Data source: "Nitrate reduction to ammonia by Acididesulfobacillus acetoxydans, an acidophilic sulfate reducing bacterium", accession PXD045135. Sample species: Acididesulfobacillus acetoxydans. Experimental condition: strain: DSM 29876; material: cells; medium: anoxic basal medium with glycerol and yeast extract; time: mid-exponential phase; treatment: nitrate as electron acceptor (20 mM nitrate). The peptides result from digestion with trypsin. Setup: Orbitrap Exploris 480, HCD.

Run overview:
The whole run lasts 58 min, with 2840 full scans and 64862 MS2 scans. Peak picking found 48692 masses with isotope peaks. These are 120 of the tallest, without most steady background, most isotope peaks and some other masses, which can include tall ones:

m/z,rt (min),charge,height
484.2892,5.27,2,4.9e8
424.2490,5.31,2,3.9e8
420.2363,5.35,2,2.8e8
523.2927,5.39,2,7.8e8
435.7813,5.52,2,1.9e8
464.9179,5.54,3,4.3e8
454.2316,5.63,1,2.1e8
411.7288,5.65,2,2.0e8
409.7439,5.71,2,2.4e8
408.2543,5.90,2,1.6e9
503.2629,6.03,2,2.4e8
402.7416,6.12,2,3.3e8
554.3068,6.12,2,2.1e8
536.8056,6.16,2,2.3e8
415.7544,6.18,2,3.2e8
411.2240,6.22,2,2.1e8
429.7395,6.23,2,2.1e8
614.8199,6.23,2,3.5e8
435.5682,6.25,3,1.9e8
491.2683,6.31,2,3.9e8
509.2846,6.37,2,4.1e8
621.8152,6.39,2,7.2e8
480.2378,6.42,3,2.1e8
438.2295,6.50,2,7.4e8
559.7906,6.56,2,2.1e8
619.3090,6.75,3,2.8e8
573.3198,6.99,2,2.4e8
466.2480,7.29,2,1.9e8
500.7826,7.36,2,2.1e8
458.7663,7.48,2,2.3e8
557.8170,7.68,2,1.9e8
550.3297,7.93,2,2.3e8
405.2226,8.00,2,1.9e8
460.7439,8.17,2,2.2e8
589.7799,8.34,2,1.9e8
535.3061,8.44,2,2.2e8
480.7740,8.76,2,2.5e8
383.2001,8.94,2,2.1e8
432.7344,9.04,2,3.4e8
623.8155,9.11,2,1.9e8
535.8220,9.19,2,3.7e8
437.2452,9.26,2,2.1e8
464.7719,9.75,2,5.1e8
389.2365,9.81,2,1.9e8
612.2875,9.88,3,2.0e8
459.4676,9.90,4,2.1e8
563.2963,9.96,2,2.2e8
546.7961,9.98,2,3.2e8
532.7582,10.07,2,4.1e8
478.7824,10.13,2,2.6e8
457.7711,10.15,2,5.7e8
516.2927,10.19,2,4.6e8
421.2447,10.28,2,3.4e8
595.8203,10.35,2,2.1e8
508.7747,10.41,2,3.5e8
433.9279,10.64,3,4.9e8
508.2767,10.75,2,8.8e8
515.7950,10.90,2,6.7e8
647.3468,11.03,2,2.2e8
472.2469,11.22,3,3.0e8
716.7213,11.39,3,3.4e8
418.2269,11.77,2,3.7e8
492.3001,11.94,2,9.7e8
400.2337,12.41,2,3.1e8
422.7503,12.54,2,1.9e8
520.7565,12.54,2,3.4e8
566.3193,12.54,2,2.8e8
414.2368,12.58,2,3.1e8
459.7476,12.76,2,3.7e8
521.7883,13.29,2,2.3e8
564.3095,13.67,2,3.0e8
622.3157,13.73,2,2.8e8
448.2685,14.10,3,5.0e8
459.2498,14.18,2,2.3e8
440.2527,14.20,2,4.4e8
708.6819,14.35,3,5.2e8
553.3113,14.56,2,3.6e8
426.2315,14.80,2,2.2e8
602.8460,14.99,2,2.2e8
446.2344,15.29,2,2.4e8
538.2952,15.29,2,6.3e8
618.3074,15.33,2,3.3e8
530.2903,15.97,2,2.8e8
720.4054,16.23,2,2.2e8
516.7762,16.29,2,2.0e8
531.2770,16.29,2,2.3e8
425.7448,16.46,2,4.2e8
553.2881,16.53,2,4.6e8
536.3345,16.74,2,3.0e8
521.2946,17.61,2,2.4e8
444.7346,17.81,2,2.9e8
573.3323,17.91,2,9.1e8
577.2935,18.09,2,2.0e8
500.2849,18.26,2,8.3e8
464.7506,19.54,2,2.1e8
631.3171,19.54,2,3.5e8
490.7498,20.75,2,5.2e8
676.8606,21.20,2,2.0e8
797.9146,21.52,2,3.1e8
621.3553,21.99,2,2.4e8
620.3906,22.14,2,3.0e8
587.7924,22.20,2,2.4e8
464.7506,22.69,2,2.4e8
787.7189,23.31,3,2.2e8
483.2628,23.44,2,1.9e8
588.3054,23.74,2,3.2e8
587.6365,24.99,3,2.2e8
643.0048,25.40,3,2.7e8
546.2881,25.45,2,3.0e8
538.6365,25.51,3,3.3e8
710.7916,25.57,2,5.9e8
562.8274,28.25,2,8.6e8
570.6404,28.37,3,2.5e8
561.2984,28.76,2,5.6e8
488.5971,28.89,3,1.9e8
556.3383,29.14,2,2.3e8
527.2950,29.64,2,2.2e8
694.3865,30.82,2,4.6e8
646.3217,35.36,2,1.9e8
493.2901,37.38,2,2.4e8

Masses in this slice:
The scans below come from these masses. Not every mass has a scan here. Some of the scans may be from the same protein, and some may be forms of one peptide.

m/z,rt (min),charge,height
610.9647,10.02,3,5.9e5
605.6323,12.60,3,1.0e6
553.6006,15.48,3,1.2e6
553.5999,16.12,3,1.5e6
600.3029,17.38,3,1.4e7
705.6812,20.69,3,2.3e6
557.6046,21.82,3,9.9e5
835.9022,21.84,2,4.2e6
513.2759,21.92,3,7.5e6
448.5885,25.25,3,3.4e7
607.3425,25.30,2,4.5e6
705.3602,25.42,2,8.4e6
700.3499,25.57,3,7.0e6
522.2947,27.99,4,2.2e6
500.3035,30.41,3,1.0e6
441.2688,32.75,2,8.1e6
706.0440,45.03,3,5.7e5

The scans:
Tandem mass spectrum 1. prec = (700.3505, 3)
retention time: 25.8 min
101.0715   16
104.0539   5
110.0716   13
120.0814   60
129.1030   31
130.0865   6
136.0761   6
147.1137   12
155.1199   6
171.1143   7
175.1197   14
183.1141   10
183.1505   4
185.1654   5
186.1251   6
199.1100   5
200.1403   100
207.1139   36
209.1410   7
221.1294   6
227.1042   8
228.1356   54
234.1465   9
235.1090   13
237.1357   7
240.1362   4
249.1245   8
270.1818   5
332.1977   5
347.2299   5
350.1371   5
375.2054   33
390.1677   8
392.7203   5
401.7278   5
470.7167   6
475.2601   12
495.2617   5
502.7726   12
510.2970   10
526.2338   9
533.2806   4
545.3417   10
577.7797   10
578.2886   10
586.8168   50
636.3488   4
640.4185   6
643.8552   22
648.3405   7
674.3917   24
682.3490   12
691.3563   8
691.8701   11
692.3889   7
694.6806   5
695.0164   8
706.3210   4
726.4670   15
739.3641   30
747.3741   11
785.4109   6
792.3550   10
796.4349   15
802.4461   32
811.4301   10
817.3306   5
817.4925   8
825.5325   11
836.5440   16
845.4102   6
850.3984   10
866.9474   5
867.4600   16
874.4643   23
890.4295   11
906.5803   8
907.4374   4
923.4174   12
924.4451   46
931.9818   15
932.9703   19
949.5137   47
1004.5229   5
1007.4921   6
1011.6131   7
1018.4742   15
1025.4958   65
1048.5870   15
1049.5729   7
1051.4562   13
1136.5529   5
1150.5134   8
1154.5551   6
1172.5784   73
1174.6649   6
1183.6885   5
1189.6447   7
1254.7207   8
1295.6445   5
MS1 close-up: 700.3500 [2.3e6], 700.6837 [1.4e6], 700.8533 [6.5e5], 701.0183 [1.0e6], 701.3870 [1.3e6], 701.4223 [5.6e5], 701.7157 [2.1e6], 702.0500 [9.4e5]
Peptide matches:
1. SFDQKGEMQVFQEELKR	secure, 99%
From: Regulator of K+ conductance, C-terminal (DEACI_1335, A0A8S0WF54)
Matched peaks: 175.12 is y1; 545.34 is y4; 674.39 is y5; 802.45 is y6; 401.73 is y6^2; 949.51 is y7; 475.26 is y7^2; 1048.59 is y8; 747.37 is y12^2; 811.43 is y13^2; 932.97 is y15^2; 235.11 is b2; 350.14 is b3; 792.36 is b7; 1051.46 is b9; 526.23 is b9^2; 1150.51 is b10; 200.14 is y3-NH3^2; 785.41 is y6-NH3; 392.72 is y6-H2O^2; 866.95 is y14-NH3^2; 924.45 is y15-NH3^2; 207.11 is a2; 694.68 is parent-NH3^3; 375.21 is int QVF; 101.07 is imm. Q; 104.05 is imm. M; 120.08 is imm. F; 695.02 is parent-NH3^3 13C
Further peaks fit a co-eluting peptide: LPIRDVLVYGGAK (2+, m/z 700.92): 147.11 is y1; 495.26 is y5; 906.58 is b8; 1183.69 is b11; 1254.72 is b12

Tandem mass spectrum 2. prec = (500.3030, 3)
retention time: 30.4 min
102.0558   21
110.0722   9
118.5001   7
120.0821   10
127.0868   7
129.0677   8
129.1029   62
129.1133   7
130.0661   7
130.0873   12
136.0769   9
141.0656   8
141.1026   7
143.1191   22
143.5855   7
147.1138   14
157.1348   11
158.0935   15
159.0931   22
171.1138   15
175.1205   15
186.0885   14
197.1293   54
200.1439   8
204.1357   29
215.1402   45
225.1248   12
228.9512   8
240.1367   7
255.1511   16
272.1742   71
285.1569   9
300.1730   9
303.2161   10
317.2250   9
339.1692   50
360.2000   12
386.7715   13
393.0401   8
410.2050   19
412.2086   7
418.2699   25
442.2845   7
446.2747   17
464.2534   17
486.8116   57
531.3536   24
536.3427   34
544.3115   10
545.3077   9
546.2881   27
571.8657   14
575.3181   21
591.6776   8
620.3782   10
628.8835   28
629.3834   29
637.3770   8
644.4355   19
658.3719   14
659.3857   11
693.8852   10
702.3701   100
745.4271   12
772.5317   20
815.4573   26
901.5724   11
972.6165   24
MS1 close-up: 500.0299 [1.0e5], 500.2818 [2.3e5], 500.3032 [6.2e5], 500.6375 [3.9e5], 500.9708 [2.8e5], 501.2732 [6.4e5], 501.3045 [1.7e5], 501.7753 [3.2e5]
Peptide matches:
1. ELNAVAEKLITLGK	secure, 99%
From: Large ribosomal subunit protein bL17 (rplQ, A0A8S0W6V1)
Matched peaks: 147.11 is y1; 204.14 is y2; 317.23 is y3; 418.27 is y4; 531.35 is y5; 644.44 is y6; 772.53 is y7; 386.77 is y7^2; 901.57 is y8; 972.62 is y9; 486.81 is y9^2; 536.34 is y10^2; 571.87 is y11^2; 628.88 is y12^2; 129.10 is y1-H2O; 130.09 is y1-NH3; 442.28 is y8-H2O^2; 620.38 is y12-NH3^2; 225.12 is b2-H2O; 339.17 is b3-H2O; 410.21 is b4-H2O; 102.06 is a1; 215.14 is a2; 285.16 is int NAV; 629.38 is y12^2 13C

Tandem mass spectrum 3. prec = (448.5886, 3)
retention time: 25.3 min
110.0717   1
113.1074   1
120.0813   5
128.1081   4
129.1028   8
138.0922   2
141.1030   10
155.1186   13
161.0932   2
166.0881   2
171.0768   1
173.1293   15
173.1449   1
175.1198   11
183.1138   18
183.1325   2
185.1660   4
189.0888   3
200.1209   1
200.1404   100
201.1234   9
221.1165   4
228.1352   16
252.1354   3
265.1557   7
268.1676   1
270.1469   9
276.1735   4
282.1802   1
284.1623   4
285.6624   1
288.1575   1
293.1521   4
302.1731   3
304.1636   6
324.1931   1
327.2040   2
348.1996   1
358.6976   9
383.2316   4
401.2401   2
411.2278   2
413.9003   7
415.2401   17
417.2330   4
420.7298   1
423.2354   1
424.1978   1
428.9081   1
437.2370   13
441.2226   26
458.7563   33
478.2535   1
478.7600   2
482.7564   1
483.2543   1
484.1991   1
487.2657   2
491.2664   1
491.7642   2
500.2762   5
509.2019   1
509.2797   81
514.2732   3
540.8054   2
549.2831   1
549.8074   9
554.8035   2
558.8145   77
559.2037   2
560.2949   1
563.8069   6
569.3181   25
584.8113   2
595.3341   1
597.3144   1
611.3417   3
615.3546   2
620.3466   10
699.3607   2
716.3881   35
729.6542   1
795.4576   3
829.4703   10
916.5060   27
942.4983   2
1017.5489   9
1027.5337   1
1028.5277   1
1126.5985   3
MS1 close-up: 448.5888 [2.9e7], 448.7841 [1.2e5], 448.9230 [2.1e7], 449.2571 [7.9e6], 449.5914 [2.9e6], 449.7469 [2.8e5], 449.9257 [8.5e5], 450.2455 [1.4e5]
Peptide matches:
1. NIVTSLFKHER	secure, 99%
From: Large ribosomal subunit protein bL17 (rplQ, A0A8S0W6V1)
Matched peaks: 175.12 is y1; 304.16 is y2; 441.22 is y3; 221.12 is y3^2; 569.32 is y4; 716.39 is y5; 358.70 is y5^2; 829.47 is y6; 415.24 is y6^2; 916.51 is y7; 458.76 is y7^2; 1017.55 is y8; 509.28 is y8^2; 558.81 is y9^2; 615.35 is y10^2; 228.14 is b2; 327.20 is b3; 424.20 is y3-NH3; 699.36 is y5-NH3; 500.28 is y8-H2O^2; 549.81 is y9-H2O^2; 411.23 is b4-NH3; 611.34 is b6-NH3; 200.14 is a2; 161.09 is int TS-CO; 171.08 is int TS-H2O; 173.13 is int VT-CO; 183.11 is int VT-H2O; 189.09 is int TS; 201.12 is int VT; 270.15 is int VTS-H2O; 276.17 is int FK; 284.16 is int TSL-H2O; 288.16 is int VTS; 302.17 is int TSL; 401.24 is int IVTS; 110.07 is imm. H; 120.08 is imm. F

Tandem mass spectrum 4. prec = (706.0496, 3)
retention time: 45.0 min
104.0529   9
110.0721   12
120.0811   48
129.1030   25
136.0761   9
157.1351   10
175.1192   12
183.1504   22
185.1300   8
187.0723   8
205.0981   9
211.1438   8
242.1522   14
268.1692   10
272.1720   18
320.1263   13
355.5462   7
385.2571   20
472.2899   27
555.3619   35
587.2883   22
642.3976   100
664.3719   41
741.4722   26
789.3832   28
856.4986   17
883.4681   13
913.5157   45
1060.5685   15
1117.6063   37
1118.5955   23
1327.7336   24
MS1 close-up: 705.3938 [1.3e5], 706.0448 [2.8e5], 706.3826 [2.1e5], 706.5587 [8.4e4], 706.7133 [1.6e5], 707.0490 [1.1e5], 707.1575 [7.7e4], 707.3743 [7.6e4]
Peptide matches:
1. GAIEGDFVPLGFGDVSGILPR	secure, 99%
From: ATP-dependent 6-phosphofructokinase (pfkA, A0A8S0WH36)
Matched peaks: 175.12 is y1; 272.17 is y2; 385.26 is y3; 555.36 is y5; 642.40 is y6; 741.47 is y7; 856.50 is y8; 913.52 is y9; 1060.57 is y10; 1117.61 is y11; 1327.73 is y13; 664.37 is y13^2; 242.15 is b3; 789.38 is b8; 157.14 is int AI-CO; 183.15 is int PL-CO; 185.13 is int AI; 187.07 is int EG; 205.10 is int GF; 211.14 is int PL; 268.17 is int PLG; 320.13 is int GDF; 587.29 is int PLGFGD; 120.08 is imm. F

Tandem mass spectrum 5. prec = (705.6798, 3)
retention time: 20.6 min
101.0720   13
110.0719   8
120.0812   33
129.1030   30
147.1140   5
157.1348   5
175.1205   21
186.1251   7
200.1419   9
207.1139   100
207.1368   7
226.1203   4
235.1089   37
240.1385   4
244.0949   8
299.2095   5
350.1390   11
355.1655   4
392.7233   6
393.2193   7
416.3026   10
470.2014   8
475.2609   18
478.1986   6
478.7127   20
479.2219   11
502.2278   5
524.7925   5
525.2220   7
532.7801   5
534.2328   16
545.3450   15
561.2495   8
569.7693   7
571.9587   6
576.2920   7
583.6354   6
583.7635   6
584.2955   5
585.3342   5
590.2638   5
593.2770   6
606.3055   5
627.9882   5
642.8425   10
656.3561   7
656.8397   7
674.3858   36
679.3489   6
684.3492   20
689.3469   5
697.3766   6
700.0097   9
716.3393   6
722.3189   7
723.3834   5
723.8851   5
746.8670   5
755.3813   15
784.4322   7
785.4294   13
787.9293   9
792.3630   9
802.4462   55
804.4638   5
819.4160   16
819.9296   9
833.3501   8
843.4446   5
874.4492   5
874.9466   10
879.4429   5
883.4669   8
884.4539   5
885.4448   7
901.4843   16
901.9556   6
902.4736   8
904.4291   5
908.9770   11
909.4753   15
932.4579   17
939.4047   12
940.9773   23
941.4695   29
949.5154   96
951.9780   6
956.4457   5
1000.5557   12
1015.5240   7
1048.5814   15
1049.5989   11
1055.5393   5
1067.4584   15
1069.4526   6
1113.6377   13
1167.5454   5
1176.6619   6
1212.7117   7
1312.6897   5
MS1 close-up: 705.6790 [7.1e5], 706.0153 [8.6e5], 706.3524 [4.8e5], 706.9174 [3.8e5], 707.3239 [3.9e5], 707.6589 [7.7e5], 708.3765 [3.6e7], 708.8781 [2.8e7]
Against scan 1, the neutral mass is about 15.99 Da heavier. Recurring here: that scan's b7, y1, y4, y5, y6, y7, y7^2 and y8. Shifted by that mass, divided by the ion's charge: that scan's b9 to 1067.46, b9^2 to 534.23, y12^2 to 755.38, y13^2 to 819.42, y15^2 to 940.98.
Peptide matches:
1. SFDQKGEM[Oxidation]QVFQEELKR	secure, 99%
From: Regulator of K+ conductance, C-terminal (DEACI_1335, A0A8S0WF54)
Matched peaks: 175.12 is y1; 416.30 is y3; 545.35 is y4; 674.39 is y5; 802.45 is y6; 949.52 is y7; 475.26 is y7^2; 1048.58 is y8; 524.79 is y8^2; 1176.66 is y9; 755.38 is y12^2; 819.42 is y13^2; 883.47 is y14^2; 940.98 is y15^2; 235.11 is b2; 350.14 is b3; 478.20 is b4; 792.36 is b7; 939.40 is b8; 470.20 is b8^2; 1067.46 is b9; 534.23 is b9^2; 583.76 is b10^2; 200.14 is y3-NH3^2; 784.43 is y6-H2O; 785.43 is y6-NH3; 392.72 is y6-H2O^2; 393.22 is y6-NH3^2; 723.38 is y12-CH4SO^2; 746.87 is y12-NH3^2; 874.45 is y14-H2O^2; 874.95 is y14-NH3^2; 908.98 is y15-CH4SO^2; 932.46 is y15-NH3^2; 525.22 is b9-H2O^2; 207.11 is a2; 684.35 is parent-CH4SO^3; 700.01 is parent-NH3^3; 186.13 is int KG; 244.09 is int DQ; 101.07 is imm. Q; 120.08 is imm. F; 723.89 is y12-CH4SO^2 13C; 909.48 is y15-CH4SO^2 13C

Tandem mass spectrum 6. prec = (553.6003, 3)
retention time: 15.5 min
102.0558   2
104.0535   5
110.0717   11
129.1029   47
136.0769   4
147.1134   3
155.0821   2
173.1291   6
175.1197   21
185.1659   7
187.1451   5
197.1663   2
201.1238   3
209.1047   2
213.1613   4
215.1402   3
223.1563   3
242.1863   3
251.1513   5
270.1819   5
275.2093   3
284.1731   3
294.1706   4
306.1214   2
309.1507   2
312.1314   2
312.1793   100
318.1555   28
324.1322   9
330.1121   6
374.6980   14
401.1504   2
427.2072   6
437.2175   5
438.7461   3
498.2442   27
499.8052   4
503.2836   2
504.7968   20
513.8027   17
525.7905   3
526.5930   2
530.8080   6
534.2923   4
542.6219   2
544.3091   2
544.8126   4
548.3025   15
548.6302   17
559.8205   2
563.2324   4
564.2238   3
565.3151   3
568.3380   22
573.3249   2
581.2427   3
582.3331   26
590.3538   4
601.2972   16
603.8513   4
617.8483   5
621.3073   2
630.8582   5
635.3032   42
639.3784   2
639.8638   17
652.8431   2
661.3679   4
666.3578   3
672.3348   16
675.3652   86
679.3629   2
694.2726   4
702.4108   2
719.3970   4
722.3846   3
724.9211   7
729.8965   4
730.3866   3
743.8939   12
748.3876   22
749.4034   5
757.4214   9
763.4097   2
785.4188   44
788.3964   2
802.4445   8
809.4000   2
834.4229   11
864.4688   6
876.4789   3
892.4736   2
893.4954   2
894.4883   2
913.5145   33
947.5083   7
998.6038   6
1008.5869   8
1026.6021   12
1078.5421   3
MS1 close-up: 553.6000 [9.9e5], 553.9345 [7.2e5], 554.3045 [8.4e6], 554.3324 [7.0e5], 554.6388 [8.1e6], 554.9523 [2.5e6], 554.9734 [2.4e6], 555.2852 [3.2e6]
Peptide matches:
1. QAM[Oxidation]AYMLDEDTVKK	probable, 90%
From: Large ribosomal subunit protein bL17 (rplQ, A0A8S0W6V1)
Matched peaks: 147.11 is y1; 275.21 is y2; 590.35 is y5; 719.40 is y6; 834.42 is y7; 947.51 is y8; 1078.54 is y9; 621.31 is y10^2; 581.24 is b5; 129.10 is y1-H2O; 573.32 is y5-NH3; 330.11 is b3-NH3; 401.15 is b4-NH3; 563.23 is b5-H2O; 694.27 is b6-H2O; 102.06 is imm. E; 104.05 is imm. M; 136.08 is imm. Y
Further peaks fit a co-eluting peptide: SLREDALKLHADHR (3+, m/z 554.30): 175.12 is y1; 201.12 is b2; 312.18 is y2; 427.21 is y3; 498.24 is y4; 601.30 is b5; 635.30 is y5; 672.33 is b6; 748.39 is y6; 785.42 is b7; 876.48 is y7; 913.51 is b8; 1026.60 is b9

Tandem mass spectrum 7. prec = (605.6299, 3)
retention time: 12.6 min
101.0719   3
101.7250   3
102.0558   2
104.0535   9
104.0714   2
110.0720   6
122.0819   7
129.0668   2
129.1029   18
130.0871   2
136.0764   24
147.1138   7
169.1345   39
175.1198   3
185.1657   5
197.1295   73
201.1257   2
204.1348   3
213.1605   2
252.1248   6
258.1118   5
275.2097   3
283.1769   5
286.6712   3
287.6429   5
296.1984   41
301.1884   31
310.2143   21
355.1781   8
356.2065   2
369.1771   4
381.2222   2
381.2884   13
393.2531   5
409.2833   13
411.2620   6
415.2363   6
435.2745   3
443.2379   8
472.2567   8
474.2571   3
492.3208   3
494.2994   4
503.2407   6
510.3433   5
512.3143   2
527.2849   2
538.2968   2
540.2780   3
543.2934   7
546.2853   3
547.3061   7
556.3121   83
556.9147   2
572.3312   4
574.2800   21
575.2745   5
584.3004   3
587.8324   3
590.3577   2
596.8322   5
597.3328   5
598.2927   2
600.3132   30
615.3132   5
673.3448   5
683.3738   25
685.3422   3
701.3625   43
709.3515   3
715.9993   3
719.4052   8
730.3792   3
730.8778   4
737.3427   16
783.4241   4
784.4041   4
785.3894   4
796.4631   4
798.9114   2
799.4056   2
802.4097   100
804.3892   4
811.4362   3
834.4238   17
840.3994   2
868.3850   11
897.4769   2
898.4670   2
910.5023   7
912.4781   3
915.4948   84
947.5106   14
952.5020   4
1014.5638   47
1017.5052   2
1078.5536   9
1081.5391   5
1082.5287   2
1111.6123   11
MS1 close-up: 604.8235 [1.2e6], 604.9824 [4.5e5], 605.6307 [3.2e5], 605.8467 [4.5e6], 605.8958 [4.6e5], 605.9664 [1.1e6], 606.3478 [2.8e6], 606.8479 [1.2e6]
Compared with scan 6, the neutral mass is about 156.09 Da heavier. Shared peaks include scan 6's y1, y2, y5, y6, y7, y8 and y9. Moved by the same mass: that scan's b5 to 737.34 (b6 here).
Peptide matches:
1. RQAM[Oxidation]AYMLDEDTVKK	probable, 90%
From: Large ribosomal subunit protein bL17 (rplQ, A0A8S0W6V1)
Matched peaks: 147.11 is y1; 275.21 is y2; 590.36 is y5; 719.41 is y6; 834.42 is y7; 947.51 is y8; 474.26 is y8^2; 1078.55 is y9; 356.21 is b3; 503.24 is b4; 252.12 is b4^2; 574.28 is b5; 287.64 is b5^2; 737.34 is b6; 369.18 is b6^2; 868.39 is b7; 129.10 is y1-H2O; 130.09 is y1-NH3; 286.67 is y5-H2O^2; 673.34 is b6-CH4SO; 804.39 is b7-CH4SO; 546.29 is a5; 709.35 is a6; 584.30 is parent-CH4SO^3; 101.07 is imm. Q; 102.06 is imm. E; 104.05 is imm. M; 136.08 is imm. Y
Further peaks fit a co-eluting peptide: VPVITTGAGNPGK (2+, m/z 605.85): 197.13 is b2; 204.13 is y2; 296.20 is b3; 301.19 is y3; 409.28 is b4; 472.26 is y5; 543.29 is y6; 600.31 is y7; 701.36 is y8; 796.46 is b9; 802.41 is y9; 910.50 is b10; 915.49 is y10; 1014.56 is y11; 1111.61 is y12

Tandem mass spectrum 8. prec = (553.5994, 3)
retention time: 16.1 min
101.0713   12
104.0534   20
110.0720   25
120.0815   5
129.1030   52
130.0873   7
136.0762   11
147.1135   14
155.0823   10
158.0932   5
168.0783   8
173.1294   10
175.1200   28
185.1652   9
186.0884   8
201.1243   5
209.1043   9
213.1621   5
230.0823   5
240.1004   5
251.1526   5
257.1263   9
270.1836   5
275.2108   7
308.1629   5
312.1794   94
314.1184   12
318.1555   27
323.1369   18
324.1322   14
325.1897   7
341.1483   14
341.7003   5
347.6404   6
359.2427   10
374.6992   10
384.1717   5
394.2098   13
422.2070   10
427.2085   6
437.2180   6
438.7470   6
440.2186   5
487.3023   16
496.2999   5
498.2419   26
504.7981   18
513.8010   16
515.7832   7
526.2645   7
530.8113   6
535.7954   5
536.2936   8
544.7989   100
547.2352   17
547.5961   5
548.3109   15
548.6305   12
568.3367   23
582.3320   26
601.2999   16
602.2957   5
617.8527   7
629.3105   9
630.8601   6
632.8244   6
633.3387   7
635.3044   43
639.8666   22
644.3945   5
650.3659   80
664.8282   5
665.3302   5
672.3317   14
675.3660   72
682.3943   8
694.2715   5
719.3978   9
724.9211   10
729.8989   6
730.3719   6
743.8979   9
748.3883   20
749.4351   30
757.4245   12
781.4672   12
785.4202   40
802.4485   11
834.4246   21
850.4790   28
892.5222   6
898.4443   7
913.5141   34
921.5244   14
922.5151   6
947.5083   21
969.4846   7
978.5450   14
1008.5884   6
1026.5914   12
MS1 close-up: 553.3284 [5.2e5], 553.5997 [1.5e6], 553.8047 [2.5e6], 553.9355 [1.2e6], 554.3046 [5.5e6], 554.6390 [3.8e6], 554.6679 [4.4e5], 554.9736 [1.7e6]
Same precursor as scan 6. A modification may sit on another residue here, which would move the fragments between the two sites. Recurring here: scan 6's y1, y2, y6, y7 and y8.
Peptide matches:
1. QAMAYM[Oxidation]LDEDTVKK	probable, 90%
From: Large ribosomal subunit protein bL17 (rplQ, A0A8S0W6V1)
Matched peaks: 147.11 is y1; 275.21 is y2; 719.40 is y6; 834.42 is y7; 947.51 is y8; 629.31 is y10^2; 664.83 is y11^2; 129.10 is y1-H2O; 130.09 is y1-NH3; 632.82 is y11-CH4SO^2; 314.12 is b3-NH3; 384.17 is b4-H2O; 547.24 is b5-H2O; 694.27 is b6-H2O; 101.07 is a1; 547.60 is parent-H2O^3; 104.05 is imm. M; 136.08 is imm. Y; 665.33 is y11^2 13C
Further peaks fit a co-eluting peptide: SLREDALKLHADHR (3+, m/z 554.30): 175.12 is y1; 201.12 is b2; 312.18 is y2; 427.21 is y3; 498.24 is y4; 601.30 is b5; 635.30 is y5; 672.33 is b6; 748.39 is y6; 785.42 is b7; 913.51 is b8

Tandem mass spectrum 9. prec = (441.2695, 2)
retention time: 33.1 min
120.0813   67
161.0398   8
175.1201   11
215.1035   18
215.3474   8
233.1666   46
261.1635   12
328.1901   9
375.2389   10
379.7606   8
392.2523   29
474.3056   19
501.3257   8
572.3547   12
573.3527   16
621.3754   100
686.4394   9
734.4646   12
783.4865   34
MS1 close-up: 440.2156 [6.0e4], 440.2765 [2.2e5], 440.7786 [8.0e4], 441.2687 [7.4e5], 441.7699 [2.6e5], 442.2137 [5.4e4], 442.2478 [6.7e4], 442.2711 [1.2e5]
Peptide matches:
1. FLFVLSR	secure, 99%
From: DsrE protein (DEACI_2431, A0A8S0VXC0)
Matched peaks: 175.12 is y1; 375.24 is y3; 474.31 is y4; 621.38 is y5; 734.46 is y6; 261.16 is b2; 233.17 is a2; 120.08 is imm. F

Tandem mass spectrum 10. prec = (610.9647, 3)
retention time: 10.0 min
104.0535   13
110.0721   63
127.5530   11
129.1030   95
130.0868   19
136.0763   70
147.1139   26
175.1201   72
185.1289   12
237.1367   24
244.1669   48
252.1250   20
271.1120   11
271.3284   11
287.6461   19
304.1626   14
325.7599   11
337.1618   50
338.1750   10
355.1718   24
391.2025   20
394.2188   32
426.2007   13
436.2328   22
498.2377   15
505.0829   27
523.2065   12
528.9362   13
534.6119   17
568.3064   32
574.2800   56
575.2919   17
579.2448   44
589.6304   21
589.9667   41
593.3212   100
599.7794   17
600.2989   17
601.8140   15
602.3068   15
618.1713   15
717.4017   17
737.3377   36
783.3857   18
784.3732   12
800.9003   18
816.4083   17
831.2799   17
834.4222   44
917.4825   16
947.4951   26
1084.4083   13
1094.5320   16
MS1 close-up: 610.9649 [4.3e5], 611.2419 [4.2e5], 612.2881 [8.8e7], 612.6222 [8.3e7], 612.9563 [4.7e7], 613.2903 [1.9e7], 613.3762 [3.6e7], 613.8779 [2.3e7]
Against scan 7, this peptide measures about 16.00 Da heavier. The peaks in common include scan 7's b4^2, b5, b5^2, b6, y1, y7 and y8.
Peptide matches:
1. RQAM[Oxidation]AYM[Oxidation]LDEDTVKK	probable, 90%
From: Large ribosomal subunit protein bL17 (rplQ, A0A8S0W6V1)
Matched peaks: 147.11 is y1; 834.42 is y7; 947.50 is y8; 1094.53 is y9; 252.13 is b4^2; 574.28 is b5; 287.65 is b5^2; 737.34 is b6; 129.10 is y1-H2O; 130.09 is y1-NH3; 816.41 is y7-H2O; 589.63 is parent-CH4SO^3; 104.05 is imm. M; 136.08 is imm. Y; 589.97 is parent-CH4SO^3 13C

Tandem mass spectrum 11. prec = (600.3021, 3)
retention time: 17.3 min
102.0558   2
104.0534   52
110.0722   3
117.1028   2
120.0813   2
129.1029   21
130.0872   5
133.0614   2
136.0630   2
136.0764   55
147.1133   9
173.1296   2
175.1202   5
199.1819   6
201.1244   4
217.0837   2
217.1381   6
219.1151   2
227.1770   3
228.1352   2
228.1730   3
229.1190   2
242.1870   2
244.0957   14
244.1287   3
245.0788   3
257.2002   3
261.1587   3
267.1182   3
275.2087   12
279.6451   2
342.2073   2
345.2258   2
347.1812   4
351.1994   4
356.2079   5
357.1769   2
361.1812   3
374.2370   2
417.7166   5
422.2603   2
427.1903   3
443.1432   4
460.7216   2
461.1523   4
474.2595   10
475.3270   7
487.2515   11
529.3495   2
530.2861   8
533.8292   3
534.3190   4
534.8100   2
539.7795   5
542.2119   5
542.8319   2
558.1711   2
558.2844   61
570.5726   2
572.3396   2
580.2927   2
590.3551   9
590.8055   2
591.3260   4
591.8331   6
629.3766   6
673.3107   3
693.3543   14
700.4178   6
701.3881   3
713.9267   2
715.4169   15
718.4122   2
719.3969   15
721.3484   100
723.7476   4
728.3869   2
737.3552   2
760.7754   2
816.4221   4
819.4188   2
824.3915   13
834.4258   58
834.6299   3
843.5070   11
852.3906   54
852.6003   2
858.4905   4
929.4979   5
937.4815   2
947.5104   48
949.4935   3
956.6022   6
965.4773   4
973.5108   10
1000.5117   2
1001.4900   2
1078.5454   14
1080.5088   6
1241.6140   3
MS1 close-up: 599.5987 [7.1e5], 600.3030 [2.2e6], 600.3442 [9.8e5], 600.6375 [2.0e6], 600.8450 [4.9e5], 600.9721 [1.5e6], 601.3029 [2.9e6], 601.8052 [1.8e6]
Relative to scan 7, this peptide measures about 15.98 Da lighter. Recurring here: scan 7's y1, y2, y5, y6, y7, y8, y8^2 and y9. Moved by the same mass, divided by the ion's charge: scan 7's b4 to 487.25, b4^2 to 244.13, b5 to 558.28, b5^2 to 279.65, b6 to 721.35.
Peptide matches:
1. RQAMAYMLDEDTVKK	secure, 99%
From: Large ribosomal subunit protein bL17 (rplQ, A0A8S0W6V1)
Matched peaks: 147.11 is y1; 275.21 is y2; 475.33 is y4; 590.36 is y5; 719.40 is y6; 834.43 is y7; 417.72 is y7^2; 947.51 is y8; 474.26 is y8^2; 1078.55 is y9; 539.78 is y9^2; 1241.61 is y10; 356.21 is b3; 487.25 is b4; 244.13 is b4^2; 558.28 is b5; 279.65 is b5^2; 721.35 is b6; 361.18 is b6^2; 852.39 is b7; 965.48 is b8; 1080.51 is b9; 129.10 is y1-H2O; 130.09 is y1-NH3; 257.20 is y2-H2O; 572.34 is y5-H2O; 701.39 is y6-H2O; 351.20 is y6-H2O^2; 816.42 is y7-H2O; 929.50 is y8-H2O; 530.29 is a5; 693.35 is a6; 824.39 is a7; 937.48 is a8; 173.13 is int TV-CO; 201.12 is int TV; 217.08 is int DT; 228.17 is int VK; 229.12 is int LD; 245.08 is int DE; 461.15 is int DEDT; 102.06 is imm. E; 104.05 is imm. M; 136.08 is imm. Y
Further peaks fit a co-eluting peptide: LIDSAAGVVAQR (2+, m/z 600.34): 175.12 is y1; 227.18 is b2; 342.21 is b3; 629.38 is y6; 700.42 is y7; 858.49 is y9; 973.51 is y10

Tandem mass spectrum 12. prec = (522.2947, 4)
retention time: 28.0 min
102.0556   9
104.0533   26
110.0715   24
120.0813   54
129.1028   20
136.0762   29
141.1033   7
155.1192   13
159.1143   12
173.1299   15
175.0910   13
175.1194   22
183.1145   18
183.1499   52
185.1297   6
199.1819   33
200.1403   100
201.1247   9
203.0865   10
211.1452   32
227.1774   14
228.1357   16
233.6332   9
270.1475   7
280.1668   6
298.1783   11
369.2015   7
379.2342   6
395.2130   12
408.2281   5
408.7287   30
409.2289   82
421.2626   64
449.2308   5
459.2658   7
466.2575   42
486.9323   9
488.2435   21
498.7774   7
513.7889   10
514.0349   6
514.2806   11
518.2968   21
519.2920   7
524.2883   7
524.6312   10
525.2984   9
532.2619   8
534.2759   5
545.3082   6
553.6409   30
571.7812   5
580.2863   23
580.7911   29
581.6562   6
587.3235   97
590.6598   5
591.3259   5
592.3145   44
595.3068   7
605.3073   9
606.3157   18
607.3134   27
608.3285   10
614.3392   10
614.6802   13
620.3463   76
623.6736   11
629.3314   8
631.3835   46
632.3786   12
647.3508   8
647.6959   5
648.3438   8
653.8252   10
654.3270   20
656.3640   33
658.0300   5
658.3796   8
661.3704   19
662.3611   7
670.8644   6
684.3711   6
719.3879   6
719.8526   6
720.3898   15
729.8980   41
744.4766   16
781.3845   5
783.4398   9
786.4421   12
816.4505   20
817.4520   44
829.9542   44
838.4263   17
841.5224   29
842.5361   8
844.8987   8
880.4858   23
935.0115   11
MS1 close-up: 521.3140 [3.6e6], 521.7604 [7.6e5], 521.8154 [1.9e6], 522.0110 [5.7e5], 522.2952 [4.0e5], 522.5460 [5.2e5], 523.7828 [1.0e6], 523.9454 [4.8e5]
Compared with scan 3, this peptide measures about 742.41 Da heavier. Recurring here: scan 3's b2 and y1. Shifted by that mass, divided by the ion's charge: that scan's y3^2 to 592.31 (y10^2 here), y5^2 to 729.90 (y12^2 here), y6^2 to 786.44 (y13^2 here), y7^2 to 829.95 (y14^2 here), y8^2 to 880.49 (y15^2 here).
Peptide matches:
1. NIVTSLFKHERIETTAAR	secure, 99%
From: Large ribosomal subunit protein bL17 (rplQ, A0A8S0W6V1)
Matched peaks: 175.12 is y1; 519.29 is y5; 459.27 is y8^2; 592.31 is y10^2; 395.21 is y10^3; 656.36 is y11^2; 729.90 is y12^2; 486.93 is y12^3; 786.44 is y13^2; 524.63 is y13^3; 829.95 is y14^2; 553.64 is y14^3; 880.49 is y15^2; 587.32 is y15^3; 620.35 is y16^3; 228.14 is b2; 590.66 is b15^3; 614.34 is b16^3; 200.14 is a2; 102.06 is imm. E; 110.07 is imm. H; 120.08 is imm. F

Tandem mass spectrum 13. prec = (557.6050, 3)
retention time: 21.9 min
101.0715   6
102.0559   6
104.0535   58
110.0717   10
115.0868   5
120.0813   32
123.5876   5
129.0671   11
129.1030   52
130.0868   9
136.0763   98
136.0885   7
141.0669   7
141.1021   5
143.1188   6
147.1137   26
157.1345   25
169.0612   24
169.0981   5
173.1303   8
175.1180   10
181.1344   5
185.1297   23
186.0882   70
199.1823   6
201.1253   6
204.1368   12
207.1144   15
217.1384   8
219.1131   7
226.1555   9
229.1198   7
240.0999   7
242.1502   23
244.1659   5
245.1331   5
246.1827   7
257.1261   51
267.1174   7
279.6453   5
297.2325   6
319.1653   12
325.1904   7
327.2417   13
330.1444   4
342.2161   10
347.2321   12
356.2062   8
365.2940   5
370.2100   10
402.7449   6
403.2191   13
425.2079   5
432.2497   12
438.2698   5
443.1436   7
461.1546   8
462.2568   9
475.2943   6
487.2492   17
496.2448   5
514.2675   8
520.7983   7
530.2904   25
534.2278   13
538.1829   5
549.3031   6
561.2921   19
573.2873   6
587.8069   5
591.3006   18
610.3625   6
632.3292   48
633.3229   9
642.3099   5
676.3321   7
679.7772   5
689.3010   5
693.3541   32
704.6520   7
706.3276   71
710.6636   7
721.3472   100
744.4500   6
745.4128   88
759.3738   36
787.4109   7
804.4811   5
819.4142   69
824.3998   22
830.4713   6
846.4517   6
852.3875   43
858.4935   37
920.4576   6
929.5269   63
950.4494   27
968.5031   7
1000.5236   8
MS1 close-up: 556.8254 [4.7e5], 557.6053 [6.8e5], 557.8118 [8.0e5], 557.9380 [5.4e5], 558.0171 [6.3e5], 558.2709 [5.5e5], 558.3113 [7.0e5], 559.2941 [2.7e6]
Compared with scan 11, the neutral mass is about 128.09 Da lighter. Recurring here: that scan's b3, b4, b5^2, b6, b7 and y1. Shifted by that mass: that scan's y4 to 347.23 (y3 here), y5 to 462.26 (y4 here), y6 to 591.30 (y5 here), y7 to 706.33 (y6 here), y8 to 819.41 (y7 here).
Peptide matches:
1. RQAMAYMLDEDTVK	secure, 99%
From: Large ribosomal subunit protein bL17 (rplQ, A0A8S0W6V1)
Matched peaks: 147.11 is y1; 246.18 is y2; 347.23 is y3; 462.26 is y4; 591.30 is y5; 706.33 is y6; 819.41 is y7; 950.45 is y8; 356.21 is b3; 487.25 is b4; 279.65 is b5^2; 721.35 is b6; 852.39 is b7; 129.10 is y1-H2O; 130.09 is y1-NH3; 573.29 is y5-H2O; 689.30 is y6-NH3; 693.35 is a6; 461.15 is int DEDT; 101.07 is imm. Q; 102.06 is imm. E; 104.05 is imm. M; 136.08 is imm. Y
Further peaks fit a co-eluting peptide: GQAIIAEIDGK (2+, m/z 557.81): 186.09 is b2; 204.14 is y2; 257.13 is b3; 319.17 is y3; 370.21 is b4; 432.25 is y4; 561.29 is y5; 632.33 is y6; 745.41 is y7; 858.49 is y8; 968.50 is b10

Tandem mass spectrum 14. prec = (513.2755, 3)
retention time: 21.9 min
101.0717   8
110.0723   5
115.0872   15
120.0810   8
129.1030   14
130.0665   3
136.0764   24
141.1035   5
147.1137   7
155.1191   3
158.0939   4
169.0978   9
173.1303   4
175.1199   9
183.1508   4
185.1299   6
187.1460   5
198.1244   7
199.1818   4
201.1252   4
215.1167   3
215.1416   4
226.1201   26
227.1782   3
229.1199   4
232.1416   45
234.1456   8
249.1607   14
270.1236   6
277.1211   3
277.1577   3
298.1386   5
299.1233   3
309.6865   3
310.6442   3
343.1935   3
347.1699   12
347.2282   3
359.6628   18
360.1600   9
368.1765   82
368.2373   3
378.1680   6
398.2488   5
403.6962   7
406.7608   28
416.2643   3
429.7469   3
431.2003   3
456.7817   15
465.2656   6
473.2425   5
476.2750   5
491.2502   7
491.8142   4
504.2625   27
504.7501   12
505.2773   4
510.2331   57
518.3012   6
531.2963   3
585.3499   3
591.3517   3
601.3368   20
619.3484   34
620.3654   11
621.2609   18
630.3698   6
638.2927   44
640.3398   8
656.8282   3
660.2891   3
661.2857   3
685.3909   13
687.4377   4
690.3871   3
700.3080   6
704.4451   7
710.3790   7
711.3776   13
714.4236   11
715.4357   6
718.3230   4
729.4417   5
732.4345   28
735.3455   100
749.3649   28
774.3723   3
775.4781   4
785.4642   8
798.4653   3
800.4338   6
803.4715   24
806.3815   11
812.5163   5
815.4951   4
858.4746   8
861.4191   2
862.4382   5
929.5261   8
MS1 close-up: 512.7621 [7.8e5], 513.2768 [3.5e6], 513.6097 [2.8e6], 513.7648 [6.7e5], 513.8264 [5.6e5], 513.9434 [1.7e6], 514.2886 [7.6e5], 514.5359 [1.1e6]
Peptide matches:
1. KLFETIAPQYDGR	secure, 99%
From: Large ribosomal subunit protein bL17 (rplQ, A0A8S0W6V1)
Matched peaks: 175.12 is y1; 232.14 is y2; 347.17 is y3; 510.23 is y4; 638.29 is y5; 735.35 is y6; 368.18 is y6^2; 806.38 is y7; 403.70 is y7^2; 518.30 is b4; 619.35 is b5; 732.43 is b6; 803.47 is b7; 158.09 is y1-NH3; 215.12 is y2-NH3; 621.26 is y5-NH3; 310.64 is y5-H2O^2; 718.32 is y6-NH3; 359.66 is y6-NH3^2; 601.34 is b5-H2O; 714.42 is b6-H2O; 785.46 is b7-H2O; 591.35 is a5; 775.48 is a7; 141.10 is int AP-CO; 169.10 is int AP; 185.13 is int IA; 187.15 is int TI-CO; 198.12 is int PQ-CO; 215.14 is int TI; 226.12 is int PQ; 277.12 is int FE; 360.16 is int FET-H2O; 378.17 is int FET; 491.25 is int LFET; 101.07 is imm. Q; 120.08 is imm. F; 136.08 is imm. Y

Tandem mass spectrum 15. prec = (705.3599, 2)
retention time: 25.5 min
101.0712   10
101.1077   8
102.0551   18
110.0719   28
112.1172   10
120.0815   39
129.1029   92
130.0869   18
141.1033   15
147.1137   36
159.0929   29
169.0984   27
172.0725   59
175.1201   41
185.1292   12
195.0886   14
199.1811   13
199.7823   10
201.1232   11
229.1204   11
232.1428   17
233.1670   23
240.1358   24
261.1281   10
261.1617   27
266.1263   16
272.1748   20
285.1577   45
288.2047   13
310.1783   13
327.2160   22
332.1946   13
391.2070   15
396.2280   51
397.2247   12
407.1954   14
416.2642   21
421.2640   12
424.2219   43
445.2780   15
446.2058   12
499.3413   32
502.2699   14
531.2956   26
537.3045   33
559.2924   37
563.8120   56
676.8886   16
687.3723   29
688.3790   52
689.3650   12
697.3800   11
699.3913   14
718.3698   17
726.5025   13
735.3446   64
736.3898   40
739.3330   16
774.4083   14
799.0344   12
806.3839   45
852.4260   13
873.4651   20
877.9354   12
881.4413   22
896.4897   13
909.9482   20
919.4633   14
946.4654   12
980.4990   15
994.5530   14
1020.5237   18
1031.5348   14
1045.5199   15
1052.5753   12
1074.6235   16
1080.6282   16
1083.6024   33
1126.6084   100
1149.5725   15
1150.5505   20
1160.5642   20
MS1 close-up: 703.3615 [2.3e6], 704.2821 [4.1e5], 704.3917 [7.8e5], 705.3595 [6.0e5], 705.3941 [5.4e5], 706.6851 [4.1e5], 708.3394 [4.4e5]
Against scan 14, this peptide measures about 128.10 Da lighter. The peaks in common include that scan's y1, y2, y6 and y7.
Peptide matches:
1. LFETIAPQYDGR	secure, 99%
From: Large ribosomal subunit protein bL17 (rplQ, A0A8S0W6V1)
Matched peaks: 175.12 is y1; 232.14 is y2; 735.34 is y6; 806.38 is y7; 919.46 is y8; 1020.52 is y9; 1149.57 is y10; 261.16 is b2; 1160.56 is b10-H2O; 233.17 is a2; 101.07 is imm. Q; 102.06 is imm. E; 120.08 is imm. F

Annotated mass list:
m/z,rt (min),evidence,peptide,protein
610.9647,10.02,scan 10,RQAM[Oxidation]AYM[Oxidation]LDEDTVKK,rplQ
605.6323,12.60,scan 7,RQAM[Oxidation]AYMLDEDTVKK,rplQ
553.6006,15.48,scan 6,QAM[Oxidation]AYMLDEDTVKK,rplQ
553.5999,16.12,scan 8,QAMAYM[Oxidation]LDEDTVKK,rplQ
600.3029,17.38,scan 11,RQAMAYMLDEDTVKK,rplQ
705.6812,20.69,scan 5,SFDQKGEM[Oxidation]QVFQEELKR,"Regulator of K+ conductance, C-terminal (A0A8S0WF54)"
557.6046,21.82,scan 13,RQAMAYMLDEDTVK,rplQ
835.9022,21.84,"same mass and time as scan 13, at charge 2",RQAMAYMLDEDTVK,rplQ
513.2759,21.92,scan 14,KLFETIAPQYDGR,rplQ
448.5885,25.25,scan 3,NIVTSLFKHER,rplQ
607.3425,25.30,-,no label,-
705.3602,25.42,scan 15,LFETIAPQYDGR,rplQ
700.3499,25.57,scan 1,SFDQKGEMQVFQEELKR,"Regulator of K+ conductance, C-terminal (A0A8S0WF54)"
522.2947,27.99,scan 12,NIVTSLFKHERIETTAAR,rplQ
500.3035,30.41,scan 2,ELNAVAEKLITLGK,rplQ
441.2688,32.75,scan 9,FLFVLSR,DsrE protein (A0A8S0VXC0)
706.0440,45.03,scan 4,GAIEGDFVPLGFGDVSGILPR,pfkA

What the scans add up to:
- Scans 2, 3, 6, 7, 8, 10, 11, 12, 13, 14 and 15: 8 peptides of Large ribosomal subunit protein bL17 (rplQ, A0A8S0W6V1). These scans cover residues 19-36, 39-52 and 60-86 of its 113 residues.